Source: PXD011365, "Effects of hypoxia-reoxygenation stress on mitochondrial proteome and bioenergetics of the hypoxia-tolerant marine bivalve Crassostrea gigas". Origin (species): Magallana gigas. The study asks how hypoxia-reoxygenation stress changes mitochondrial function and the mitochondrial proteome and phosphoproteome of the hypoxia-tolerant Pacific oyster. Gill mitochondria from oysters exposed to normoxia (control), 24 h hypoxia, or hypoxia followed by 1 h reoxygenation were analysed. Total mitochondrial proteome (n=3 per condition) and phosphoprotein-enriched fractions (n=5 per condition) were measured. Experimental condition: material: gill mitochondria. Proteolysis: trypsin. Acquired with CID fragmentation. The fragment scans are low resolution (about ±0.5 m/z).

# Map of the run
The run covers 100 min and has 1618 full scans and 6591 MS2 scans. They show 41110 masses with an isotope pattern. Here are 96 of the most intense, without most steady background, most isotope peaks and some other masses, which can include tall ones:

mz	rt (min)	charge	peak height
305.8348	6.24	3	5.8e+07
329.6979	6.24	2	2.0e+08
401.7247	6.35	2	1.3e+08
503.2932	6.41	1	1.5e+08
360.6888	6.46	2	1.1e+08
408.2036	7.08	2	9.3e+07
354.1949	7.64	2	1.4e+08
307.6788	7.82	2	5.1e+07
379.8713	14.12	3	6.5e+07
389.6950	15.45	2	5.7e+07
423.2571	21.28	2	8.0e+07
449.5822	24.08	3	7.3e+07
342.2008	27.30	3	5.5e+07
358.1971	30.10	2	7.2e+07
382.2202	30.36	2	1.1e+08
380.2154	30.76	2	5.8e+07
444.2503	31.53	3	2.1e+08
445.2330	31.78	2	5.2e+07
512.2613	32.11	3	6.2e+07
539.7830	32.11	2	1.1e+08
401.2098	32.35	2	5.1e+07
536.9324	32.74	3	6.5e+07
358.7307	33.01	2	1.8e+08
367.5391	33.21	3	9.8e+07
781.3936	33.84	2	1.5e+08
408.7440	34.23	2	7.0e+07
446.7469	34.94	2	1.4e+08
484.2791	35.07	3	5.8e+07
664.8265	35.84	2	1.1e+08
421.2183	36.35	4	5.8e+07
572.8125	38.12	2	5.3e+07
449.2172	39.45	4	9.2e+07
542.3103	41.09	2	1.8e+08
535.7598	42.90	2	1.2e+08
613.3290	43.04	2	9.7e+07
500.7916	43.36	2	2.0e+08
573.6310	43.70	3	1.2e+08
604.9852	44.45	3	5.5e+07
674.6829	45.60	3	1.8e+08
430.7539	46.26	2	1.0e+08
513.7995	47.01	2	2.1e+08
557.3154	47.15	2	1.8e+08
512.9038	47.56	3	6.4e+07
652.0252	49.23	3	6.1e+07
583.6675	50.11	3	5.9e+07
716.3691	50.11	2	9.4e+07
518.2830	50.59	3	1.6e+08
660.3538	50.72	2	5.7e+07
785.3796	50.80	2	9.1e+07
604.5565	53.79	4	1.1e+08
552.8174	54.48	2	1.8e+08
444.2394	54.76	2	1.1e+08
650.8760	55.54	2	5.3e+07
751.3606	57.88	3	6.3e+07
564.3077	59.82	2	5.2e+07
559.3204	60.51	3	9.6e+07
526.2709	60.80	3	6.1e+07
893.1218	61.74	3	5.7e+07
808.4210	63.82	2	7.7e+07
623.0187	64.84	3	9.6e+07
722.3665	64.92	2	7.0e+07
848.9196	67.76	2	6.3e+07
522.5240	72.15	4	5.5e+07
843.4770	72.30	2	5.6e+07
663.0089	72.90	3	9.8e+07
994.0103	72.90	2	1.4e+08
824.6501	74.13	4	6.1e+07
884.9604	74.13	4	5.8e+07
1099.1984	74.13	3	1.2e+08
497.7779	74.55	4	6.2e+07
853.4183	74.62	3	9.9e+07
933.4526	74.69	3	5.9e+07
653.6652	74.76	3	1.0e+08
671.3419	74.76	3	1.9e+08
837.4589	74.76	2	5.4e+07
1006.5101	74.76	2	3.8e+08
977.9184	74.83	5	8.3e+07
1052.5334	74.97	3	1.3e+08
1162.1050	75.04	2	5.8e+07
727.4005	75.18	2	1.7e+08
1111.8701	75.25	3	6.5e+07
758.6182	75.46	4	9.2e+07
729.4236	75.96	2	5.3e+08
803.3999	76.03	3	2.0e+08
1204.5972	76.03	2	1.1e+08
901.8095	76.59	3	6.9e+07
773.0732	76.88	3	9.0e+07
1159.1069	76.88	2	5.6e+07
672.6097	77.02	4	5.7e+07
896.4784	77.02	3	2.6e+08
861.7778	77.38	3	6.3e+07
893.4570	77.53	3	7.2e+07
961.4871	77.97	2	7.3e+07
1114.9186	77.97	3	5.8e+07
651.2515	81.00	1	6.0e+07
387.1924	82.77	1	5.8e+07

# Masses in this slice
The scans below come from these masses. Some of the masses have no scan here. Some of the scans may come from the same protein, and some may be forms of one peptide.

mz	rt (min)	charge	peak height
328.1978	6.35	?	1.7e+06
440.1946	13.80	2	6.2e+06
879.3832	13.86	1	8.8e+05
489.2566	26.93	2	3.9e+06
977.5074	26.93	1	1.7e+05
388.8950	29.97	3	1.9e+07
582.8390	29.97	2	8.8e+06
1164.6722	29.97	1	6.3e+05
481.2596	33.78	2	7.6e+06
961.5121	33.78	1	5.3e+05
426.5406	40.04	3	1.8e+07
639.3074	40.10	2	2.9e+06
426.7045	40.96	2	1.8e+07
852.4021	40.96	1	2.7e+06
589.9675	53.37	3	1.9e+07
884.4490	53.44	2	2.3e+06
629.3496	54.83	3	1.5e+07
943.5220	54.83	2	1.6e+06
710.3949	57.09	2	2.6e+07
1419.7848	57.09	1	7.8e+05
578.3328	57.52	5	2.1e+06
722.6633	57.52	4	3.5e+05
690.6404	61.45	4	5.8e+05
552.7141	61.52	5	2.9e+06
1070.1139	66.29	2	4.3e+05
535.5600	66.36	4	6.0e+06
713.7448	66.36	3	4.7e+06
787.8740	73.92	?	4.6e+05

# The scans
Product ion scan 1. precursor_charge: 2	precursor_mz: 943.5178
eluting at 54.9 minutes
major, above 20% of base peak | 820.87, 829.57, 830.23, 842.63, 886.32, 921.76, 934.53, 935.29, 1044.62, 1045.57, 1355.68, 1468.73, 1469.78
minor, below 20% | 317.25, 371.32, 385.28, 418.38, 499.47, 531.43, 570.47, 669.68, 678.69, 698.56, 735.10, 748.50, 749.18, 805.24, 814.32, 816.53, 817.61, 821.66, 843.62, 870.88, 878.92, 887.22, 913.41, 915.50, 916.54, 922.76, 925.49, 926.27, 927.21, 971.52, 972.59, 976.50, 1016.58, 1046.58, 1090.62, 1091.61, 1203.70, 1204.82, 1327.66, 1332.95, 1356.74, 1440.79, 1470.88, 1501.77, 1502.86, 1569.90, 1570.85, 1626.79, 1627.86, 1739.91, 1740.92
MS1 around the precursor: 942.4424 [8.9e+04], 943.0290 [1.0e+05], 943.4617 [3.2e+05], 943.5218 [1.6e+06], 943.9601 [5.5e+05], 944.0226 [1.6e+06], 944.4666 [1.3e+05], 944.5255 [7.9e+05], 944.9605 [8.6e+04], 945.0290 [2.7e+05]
Top candidate: IDRPGNYVEPTIITGLK [high]
Interpreted peaks:
829.57	y15^2+
1044.62	b9
842.63	y8
1045.57	b9 M+1
1468.73	b13
1355.68	b12
1469.78	b13 M+1
934.53	p-H2O^2+
843.62	y8 M+1
915.50	b8
1501.77	y14
1356.74	b12 M+1
418.38	y4
531.43	y5
1739.91	b16
1502.86	y14 M+1
816.53	b7
916.54	b8 M+1
1569.90	b14
1740.92	b16 M+1
971.52	y9
385.28	b3
1570.85	b14 M+1
1440.79	a13
1627.86	b15 M+1
1626.79	b15
972.59	y9 M+1
1327.66	a12
317.25	y3
735.10	b13^2+
1016.58	a9
817.61	b7 M+1

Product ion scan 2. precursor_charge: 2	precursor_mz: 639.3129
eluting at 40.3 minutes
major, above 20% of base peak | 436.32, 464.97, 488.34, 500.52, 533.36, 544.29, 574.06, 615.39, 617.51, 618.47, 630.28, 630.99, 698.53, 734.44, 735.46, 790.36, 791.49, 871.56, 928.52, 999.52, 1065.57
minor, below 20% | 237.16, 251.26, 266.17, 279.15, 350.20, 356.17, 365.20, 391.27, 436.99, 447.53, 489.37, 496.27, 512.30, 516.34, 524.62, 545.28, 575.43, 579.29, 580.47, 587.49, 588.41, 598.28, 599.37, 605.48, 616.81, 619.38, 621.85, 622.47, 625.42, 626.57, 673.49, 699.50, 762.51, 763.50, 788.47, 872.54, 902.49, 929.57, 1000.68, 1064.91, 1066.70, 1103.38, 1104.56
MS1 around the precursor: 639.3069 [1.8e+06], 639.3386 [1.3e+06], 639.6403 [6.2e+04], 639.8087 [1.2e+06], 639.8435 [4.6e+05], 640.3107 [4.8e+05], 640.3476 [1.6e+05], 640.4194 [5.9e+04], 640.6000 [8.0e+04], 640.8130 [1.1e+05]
Top candidate: MFAGHVFPSER [fairly high]
Interpreted peaks:
734.44	y6
488.34	y4
500.52	y9^2+
790.36	b7
544.29	b5
630.28	p-H2O^2+
574.06	y10^2+
928.52	y8
735.46	y6 M+1
871.56	y7
436.32	y7^2+
999.52	y9
464.97	y8^2+
791.49	b7 M+1
615.39	a6
489.37	y4 M+1
1000.68	y9 M+1
545.28	b5 M+1
391.27	y3
929.57	y8 M+1
251.26	a2
872.54	y7 M+1
350.20	b3
762.51	a7
279.15	b2
625.42	b6-H2O

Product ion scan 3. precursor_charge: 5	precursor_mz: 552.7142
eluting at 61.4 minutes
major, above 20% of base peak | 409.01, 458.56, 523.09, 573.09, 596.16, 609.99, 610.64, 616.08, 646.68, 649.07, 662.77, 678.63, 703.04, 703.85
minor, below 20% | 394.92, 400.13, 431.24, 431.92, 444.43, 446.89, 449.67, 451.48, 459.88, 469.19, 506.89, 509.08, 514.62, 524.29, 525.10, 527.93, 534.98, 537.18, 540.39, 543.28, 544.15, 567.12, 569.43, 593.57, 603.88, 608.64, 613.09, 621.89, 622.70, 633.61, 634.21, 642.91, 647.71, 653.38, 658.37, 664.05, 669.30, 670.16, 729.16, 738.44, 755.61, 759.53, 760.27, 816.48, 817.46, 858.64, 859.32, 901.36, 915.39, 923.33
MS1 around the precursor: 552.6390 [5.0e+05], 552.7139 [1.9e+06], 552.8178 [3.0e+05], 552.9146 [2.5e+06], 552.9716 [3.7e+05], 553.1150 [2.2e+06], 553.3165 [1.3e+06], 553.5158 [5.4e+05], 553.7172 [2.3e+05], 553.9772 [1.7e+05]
Top candidate: IDRPGNYVEPTIITGLKHDAPIVLK [high]
Interpreted peaks:
573.09	y16^3+
649.07	y18^3+
646.68	y12^2+
616.08	y17^3+
409.01	b7^2+
703.04	y13^2+
458.56	b8^2+
523.09	b9^2+
678.63	b12^2+
858.64	y16^2+
816.48	b7
738.44	y7-NH3
621.89	b11^2+
755.61	y7
923.33	y17^2+
653.38	b6
569.43	y5
759.53	y14^2+
506.89	y14^3+
760.27	y21^3+
817.46	b7 M+1
915.39	b8

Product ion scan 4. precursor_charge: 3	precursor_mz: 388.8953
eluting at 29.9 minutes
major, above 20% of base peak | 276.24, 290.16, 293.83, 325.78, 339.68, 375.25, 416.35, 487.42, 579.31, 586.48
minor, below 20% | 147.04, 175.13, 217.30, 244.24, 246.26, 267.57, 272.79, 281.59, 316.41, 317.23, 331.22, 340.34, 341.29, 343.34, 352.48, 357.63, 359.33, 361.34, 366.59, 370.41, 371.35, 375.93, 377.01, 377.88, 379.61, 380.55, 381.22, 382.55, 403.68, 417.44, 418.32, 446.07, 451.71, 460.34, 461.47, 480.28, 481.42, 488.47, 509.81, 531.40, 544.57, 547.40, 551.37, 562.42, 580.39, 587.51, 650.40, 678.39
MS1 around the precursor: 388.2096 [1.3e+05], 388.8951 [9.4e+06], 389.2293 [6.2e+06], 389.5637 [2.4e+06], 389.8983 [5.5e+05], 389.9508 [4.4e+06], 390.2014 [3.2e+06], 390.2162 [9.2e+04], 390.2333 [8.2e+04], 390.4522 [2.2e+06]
Top candidate: VHDQVVAGLVK [high]
Interpreted peaks:
487.42	y5
339.68	b6^2+
579.31	b5
375.25	b7^2+
586.48	y6
416.35	y4
293.83	y6^2+
290.16	b5^2+
480.28	b4
244.24	y5^2+
678.39	b6
460.34	b9^2+
343.34	y7^2+
488.47	y5 M+1
509.81	b10^2+
359.33	y3
580.39	b5 M+1
403.68	b8^2+
587.51	y6 M+1
417.44	y4 M+1
481.42	b4 M+1

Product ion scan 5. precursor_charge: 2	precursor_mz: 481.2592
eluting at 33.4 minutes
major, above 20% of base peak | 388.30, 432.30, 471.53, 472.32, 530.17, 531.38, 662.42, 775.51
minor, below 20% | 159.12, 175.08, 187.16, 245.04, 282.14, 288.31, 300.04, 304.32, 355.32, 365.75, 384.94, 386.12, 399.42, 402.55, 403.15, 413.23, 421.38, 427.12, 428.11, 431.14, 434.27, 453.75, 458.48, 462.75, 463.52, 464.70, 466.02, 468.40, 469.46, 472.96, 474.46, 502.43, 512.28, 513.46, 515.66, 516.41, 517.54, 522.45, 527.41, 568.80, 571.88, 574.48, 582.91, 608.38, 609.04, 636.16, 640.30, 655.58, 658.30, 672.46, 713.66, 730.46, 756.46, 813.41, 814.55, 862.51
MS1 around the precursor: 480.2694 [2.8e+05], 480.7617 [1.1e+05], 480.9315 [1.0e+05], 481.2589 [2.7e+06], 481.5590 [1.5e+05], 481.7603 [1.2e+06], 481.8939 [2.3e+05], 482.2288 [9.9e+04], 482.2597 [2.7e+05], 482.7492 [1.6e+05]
Top candidate: VSLMVQER [high]
Interpreted peaks:
531.38	y4
662.42	y5
775.51	y6
432.30	y3
388.30	y6^2+
862.51	y7
282.14	b3-H2O
304.32	y2
187.16	b2
512.28	b5-H2O
413.23	b4-H2O
175.08	y1
159.12	a2
513.46	b5-H2O M+1

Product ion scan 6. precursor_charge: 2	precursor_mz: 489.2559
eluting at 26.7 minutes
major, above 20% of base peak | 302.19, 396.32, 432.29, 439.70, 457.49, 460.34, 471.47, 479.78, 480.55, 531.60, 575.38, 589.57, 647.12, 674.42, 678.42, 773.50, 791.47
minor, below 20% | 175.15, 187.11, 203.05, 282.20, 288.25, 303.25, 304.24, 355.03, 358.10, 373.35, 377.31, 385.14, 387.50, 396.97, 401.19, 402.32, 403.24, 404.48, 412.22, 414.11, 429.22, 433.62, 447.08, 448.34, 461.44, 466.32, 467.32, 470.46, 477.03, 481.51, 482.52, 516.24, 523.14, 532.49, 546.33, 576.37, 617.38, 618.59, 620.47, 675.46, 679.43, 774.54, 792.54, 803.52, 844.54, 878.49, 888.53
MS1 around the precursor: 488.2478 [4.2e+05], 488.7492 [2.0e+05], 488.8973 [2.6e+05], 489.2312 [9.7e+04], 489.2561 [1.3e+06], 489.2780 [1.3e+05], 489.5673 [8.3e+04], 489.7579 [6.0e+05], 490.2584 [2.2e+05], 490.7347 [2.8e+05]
Relative to scan 5, the neutral mass is about 15.99 Da heavier. Shared peaks include that scan's b2, y1, y2 and y3. Shifted by that mass, divided by the ion's charge: that scan's y5 to 678.42, y6 to 791.47, y6^2+ to 396.32, y7 to 878.49.
Top candidate: VSLM(ox)VQER [high]
Interpreted peaks:
480.55	p-H2O^2+
396.32	y6^2+
674.42	b6
678.42	y5
791.47	y6
432.29	y3
439.70	y7^2+
675.46	b6 M+1
304.24	y2
175.15	y1
878.49	y7
803.52	b7
546.33	b5
187.11	b2
429.22	b4-H2O
792.54	y6 M+1
679.43	y5 M+1
282.20	b3-H2O

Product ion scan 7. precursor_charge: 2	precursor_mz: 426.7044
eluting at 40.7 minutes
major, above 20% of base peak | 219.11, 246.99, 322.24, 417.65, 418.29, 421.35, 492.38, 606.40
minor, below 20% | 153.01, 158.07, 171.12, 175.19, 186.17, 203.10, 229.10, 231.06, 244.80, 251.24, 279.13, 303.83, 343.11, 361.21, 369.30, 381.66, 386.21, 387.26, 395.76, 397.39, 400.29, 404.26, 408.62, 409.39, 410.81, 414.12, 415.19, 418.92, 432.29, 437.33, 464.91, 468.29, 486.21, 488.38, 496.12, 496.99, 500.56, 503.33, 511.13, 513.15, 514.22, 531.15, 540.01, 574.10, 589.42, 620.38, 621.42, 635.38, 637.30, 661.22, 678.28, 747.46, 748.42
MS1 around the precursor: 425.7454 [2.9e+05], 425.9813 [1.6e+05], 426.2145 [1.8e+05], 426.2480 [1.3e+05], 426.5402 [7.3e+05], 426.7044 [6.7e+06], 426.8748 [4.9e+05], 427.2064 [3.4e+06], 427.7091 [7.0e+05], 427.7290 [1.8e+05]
Top candidate: DMNAVFR [high]
Interpreted peaks:
606.40	y5
322.24	y2
492.38	y4
417.65	p-H2O^2+
246.99	b2 or y4^2+
219.11	a2
421.35	y3
531.15	b5
361.21	b3
175.19	y1
589.42	y5-NH3
414.12	b4-H2O
678.28	b6
514.22	b5-NH3
303.83	y5^2+
369.30	y6^2+

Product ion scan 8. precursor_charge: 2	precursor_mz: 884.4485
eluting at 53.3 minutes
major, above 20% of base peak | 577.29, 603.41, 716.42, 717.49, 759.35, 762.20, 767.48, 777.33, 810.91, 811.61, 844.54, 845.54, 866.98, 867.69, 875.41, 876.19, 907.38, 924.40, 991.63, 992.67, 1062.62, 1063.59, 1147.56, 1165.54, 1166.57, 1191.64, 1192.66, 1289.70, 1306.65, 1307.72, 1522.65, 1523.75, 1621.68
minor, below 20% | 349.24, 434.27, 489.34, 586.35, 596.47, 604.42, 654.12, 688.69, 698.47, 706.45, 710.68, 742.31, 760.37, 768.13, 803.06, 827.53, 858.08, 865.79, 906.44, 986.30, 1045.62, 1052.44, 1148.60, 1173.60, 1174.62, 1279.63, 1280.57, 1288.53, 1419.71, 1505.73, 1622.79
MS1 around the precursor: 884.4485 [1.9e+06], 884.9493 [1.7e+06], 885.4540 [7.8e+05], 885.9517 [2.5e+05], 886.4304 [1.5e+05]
Top candidate: FSNIDEAFKINNEVK [high]
Interpreted peaks:
1191.64	y10
991.63	y8
1306.65	y11
716.42	y6
844.54	y7
603.41	y5
1062.62	y9
1165.54	b10
875.41	p-H2O^2+
1522.65	b13
1307.72	y11 M+1
1192.66	y10 M+1
767.48	y13^2+
845.54	y7 M+1
924.40	b8
1063.59	y9 M+1
777.33	b7
1523.75	b13 M+1
992.67	y8 M+1
1166.57	b10 M+1
577.29	b5
1621.68	b14
907.38	b8-NH3
717.49	y6 M+1
759.35	b7-H2O
810.91	y14^2+
1147.56	b10-H2O
710.68	y12^2+
1052.44	b9
1174.62	y10-NH3
1279.63	b11
586.35	y5-NH3
1045.62	y9-NH3
604.42	y5 M+1
698.47	y6-H2O
654.12	y11^2+
1505.73	b13-NH3
434.27	a4
1280.57	b11 M+1
1173.60	y10-H2O
706.45	b6
596.47	y10^2+
1622.79	b14 M+1
349.24	b3
906.44	b8-H2O
489.34	y4
1419.71	y12

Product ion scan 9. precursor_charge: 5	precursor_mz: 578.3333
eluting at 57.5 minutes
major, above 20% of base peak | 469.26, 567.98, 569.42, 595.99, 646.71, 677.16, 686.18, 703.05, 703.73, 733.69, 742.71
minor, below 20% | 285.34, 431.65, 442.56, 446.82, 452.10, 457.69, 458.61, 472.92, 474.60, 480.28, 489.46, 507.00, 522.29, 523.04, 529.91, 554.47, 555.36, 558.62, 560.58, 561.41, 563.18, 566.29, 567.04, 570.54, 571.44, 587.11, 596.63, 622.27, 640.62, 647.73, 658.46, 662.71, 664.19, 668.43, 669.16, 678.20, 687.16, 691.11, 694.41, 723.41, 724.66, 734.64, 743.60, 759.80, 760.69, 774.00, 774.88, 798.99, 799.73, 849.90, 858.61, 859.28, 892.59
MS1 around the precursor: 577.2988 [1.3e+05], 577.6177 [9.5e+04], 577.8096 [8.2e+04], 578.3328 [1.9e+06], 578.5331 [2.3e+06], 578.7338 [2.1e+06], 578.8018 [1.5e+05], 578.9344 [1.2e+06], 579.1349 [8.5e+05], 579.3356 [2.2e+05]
Against scan 3, this peptide measures about 128.10 Da heavier. The peaks in common include scan 3's y5, y12^2+, y13^2+, y14^2+, y14^3+ and y16^2+. Moved by the same mass, divided by the ion's charge: scan 3's b11^2+ to 686.18 (b12^2+ here), b12^2+ to 742.71 (b13^2+ here).
Top candidate: KIDRPGNYVEPTIITGLKHDAPIVLK [fairly high]
Interpreted peaks:
646.71	y12^2+
742.71	b13^2+
686.18	b12^2+
703.05	y13^2+
569.42	y5
469.26	y13^3+
595.99	y11^2+
759.80	y14^2+
507.00	y14^3+
774.00	b21^3+
446.82	y8^2+
798.99	b14^2+
858.61	y16^2+
570.54	y5 M+1
892.59	y8

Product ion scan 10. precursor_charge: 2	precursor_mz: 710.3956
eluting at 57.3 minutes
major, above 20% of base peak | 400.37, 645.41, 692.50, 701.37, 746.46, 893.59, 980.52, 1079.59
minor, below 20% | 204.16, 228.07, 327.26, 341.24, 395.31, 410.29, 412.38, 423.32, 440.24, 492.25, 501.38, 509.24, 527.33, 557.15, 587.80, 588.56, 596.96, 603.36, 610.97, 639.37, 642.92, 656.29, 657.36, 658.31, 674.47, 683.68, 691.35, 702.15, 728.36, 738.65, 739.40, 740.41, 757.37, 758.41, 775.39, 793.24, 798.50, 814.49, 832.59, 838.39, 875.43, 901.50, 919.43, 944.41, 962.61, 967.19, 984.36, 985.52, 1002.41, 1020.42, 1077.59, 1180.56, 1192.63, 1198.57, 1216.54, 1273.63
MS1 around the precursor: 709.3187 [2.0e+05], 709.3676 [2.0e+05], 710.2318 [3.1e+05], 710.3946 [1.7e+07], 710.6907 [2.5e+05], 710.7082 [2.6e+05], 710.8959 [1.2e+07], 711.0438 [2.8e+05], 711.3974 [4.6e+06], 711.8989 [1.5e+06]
Top candidate: INLVSFTGSTPVGK [high]
Interpreted peaks:
980.52	y10
645.41	y7
1079.59	y11
746.46	y8
400.37	y4
893.59	y9
701.37	p-H2O^2+
1002.41	b10-H2O
341.24	b3
1216.54	b12
440.24	b4
501.38	y5
1020.42	b10
1192.63	y12
757.37	b7-H2O
962.61	y10-H2O
775.39	b7
1198.57	b12-H2O
674.47	b6
228.07	b2
919.43	b9
412.38	a4
832.59	b8
901.50	b9-H2O
527.33	b5
596.96	y12^2+
657.36	b6-NH3
509.24	b5-H2O
814.49	b8-H2O
656.29	b6-H2O
1273.63	b13
875.43	y9-H2O
423.32	b4-NH3
728.36	y8-H2O
658.31	b6-NH3 M+1
204.16	y2

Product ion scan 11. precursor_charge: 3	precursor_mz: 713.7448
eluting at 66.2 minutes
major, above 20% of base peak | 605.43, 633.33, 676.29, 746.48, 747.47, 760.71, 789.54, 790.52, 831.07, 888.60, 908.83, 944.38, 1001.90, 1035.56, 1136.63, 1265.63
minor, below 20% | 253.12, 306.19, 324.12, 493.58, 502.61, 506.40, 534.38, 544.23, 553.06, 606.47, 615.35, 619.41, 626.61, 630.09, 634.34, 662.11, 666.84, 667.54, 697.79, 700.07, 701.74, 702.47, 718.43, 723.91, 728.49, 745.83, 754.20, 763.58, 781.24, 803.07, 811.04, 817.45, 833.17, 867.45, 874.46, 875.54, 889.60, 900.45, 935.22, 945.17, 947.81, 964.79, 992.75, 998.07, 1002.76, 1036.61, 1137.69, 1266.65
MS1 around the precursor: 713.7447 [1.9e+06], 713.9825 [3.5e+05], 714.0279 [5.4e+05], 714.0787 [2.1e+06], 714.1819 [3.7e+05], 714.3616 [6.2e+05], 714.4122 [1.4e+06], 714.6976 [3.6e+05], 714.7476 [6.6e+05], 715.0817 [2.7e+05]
Top candidate: HDAPIVLKETFVPIVYAVK [high]
Interpreted peaks:
789.54	y7
746.48	b7
633.33	b6 or y11^2+
944.38	y17^2+
888.60	y8
1001.90	y18^2+
676.29	b12^2+
790.52	y7 M+1
1035.56	y9
1265.63	y11
1136.63	y10
747.47	b7 M+1
908.83	y16^2+
697.79	y12^2+
874.46	b8
553.06	b10^2+
502.61	b9^2+
889.60	y8 M+1
1266.65	y11 M+1
626.61	b11^2+
534.38	b5
1137.69	y10 M+1
1036.61	y9 M+1
630.09	y17^3+
253.12	b2
306.19	b3-H2O
324.12	b3
666.84	b12-H2O^2+
947.81	b17^2+
992.75	y18-H2O^2+
718.43	a7
935.22	y17-H2O^2+
781.24	b14^2+
506.40	a5
875.54	b8 M+1
754.20	y13^2+
615.35	b6-H2O
728.49	b7-H2O

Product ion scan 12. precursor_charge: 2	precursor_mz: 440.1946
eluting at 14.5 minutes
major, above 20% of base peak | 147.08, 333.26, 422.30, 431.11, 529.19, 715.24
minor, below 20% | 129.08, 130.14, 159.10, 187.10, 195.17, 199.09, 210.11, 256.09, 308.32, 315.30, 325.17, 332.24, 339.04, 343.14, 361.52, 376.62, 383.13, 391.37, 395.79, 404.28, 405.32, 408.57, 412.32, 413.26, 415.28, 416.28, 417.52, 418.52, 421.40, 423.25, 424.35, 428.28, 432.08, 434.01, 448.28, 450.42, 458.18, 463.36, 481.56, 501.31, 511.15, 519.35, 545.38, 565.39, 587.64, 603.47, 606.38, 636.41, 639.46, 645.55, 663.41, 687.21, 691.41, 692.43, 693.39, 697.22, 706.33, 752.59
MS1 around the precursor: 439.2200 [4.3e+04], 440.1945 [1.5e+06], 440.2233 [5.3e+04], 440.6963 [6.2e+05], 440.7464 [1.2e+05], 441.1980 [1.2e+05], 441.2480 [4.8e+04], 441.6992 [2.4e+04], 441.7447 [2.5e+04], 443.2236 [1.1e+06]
Top candidate: ESGSDAWK [fairly high]
Interpreted peaks:
431.11	p-H2O^2+
715.24	b7-H2O
529.19	b6-H2O
147.08	y1
333.26	y2
519.35	y4
404.28	y3
343.14	b4-H2O
458.18	b5-H2O
663.41	y6
332.24	y6^2+
130.14	y1-NH3
199.09	b2-H2O
606.38	y5

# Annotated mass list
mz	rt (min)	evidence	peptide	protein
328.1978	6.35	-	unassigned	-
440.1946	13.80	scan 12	ESGSDAWK	aldehyde dehydrogenase (NAD(+)) (K1RNB6)
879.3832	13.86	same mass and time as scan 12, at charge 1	ESGSDAWK	aldehyde dehydrogenase (NAD(+)) (K1RNB6)
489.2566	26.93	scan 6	VSLM(ox)VQER	aldehyde dehydrogenase (NAD(+)) (K1RNB6)
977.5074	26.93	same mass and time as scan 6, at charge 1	VSLM(ox)VQER	aldehyde dehydrogenase (NAD(+)) (K1RNB6)
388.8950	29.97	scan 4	VHDQVVAGLVK	aldehyde dehydrogenase (NAD(+)) (K1RNB6)
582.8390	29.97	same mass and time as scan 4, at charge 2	VHDQVVAGLVK	aldehyde dehydrogenase (NAD(+)) (K1RNB6)
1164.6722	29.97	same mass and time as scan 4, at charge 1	VHDQVVAGLVK	aldehyde dehydrogenase (NAD(+)) (K1RNB6)
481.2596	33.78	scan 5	VSLMVQER	aldehyde dehydrogenase (NAD(+)) (K1RNB6)
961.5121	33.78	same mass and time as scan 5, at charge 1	VSLMVQER	aldehyde dehydrogenase (NAD(+)) (K1RNB6)
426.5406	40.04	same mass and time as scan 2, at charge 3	MFAGHVFPSER	aldehyde dehydrogenase (NAD(+)) (K1RNB6)
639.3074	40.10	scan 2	MFAGHVFPSER	aldehyde dehydrogenase (NAD(+)) (K1RNB6)
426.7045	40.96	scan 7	DMNAVFR	aldehyde dehydrogenase (NAD(+)) (K1RNB6)
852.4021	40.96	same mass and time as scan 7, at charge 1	DMNAVFR	aldehyde dehydrogenase (NAD(+)) (K1RNB6)
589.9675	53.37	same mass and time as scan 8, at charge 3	FSNIDEAFKINNEVK	aldehyde dehydrogenase (NAD(+)) (K1RNB6)
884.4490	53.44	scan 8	FSNIDEAFKINNEVK	aldehyde dehydrogenase (NAD(+)) (K1RNB6)
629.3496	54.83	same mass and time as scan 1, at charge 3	IDRPGNYVEPTIITGLK	aldehyde dehydrogenase (NAD(+)) (K1RNB6)
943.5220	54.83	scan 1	IDRPGNYVEPTIITGLK	aldehyde dehydrogenase (NAD(+)) (K1RNB6)
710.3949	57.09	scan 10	INLVSFTGSTPVGK	aldehyde dehydrogenase (NAD(+)) (K1RNB6)
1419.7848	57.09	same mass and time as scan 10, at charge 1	INLVSFTGSTPVGK	aldehyde dehydrogenase (NAD(+)) (K1RNB6)
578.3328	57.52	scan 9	KIDRPGNYVEPTIITGLKHDAPIVLK	aldehyde dehydrogenase (NAD(+)) (K1RNB6)
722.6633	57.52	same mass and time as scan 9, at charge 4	KIDRPGNYVEPTIITGLKHDAPIVLK	aldehyde dehydrogenase (NAD(+)) (K1RNB6)
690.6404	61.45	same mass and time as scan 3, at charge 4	IDRPGNYVEPTIITGLKHDAPIVLK	aldehyde dehydrogenase (NAD(+)) (K1RNB6)
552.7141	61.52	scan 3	IDRPGNYVEPTIITGLKHDAPIVLK	aldehyde dehydrogenase (NAD(+)) (K1RNB6)
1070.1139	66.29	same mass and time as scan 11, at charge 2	HDAPIVLKETFVPIVYAVK	aldehyde dehydrogenase (NAD(+)) (K1RNB6)
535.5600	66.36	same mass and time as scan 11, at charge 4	HDAPIVLKETFVPIVYAVK	aldehyde dehydrogenase (NAD(+)) (K1RNB6)
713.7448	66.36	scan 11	HDAPIVLKETFVPIVYAVK	aldehyde dehydrogenase (NAD(+)) (K1RNB6)
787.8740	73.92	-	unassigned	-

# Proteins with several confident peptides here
- Scans 1, 2, 3, 4, 5, 6, 7, 8, 9, 10, 11 and 12: 11 peptides of aldehyde dehydrogenase (NAD(+)) (CGI_10015523, K1RNB6, Magallana gigas). These scans cover residues 135-145, 239-252, 254-261, 314-324, 373-424, 435-441 and 479-486 of its 511 residues.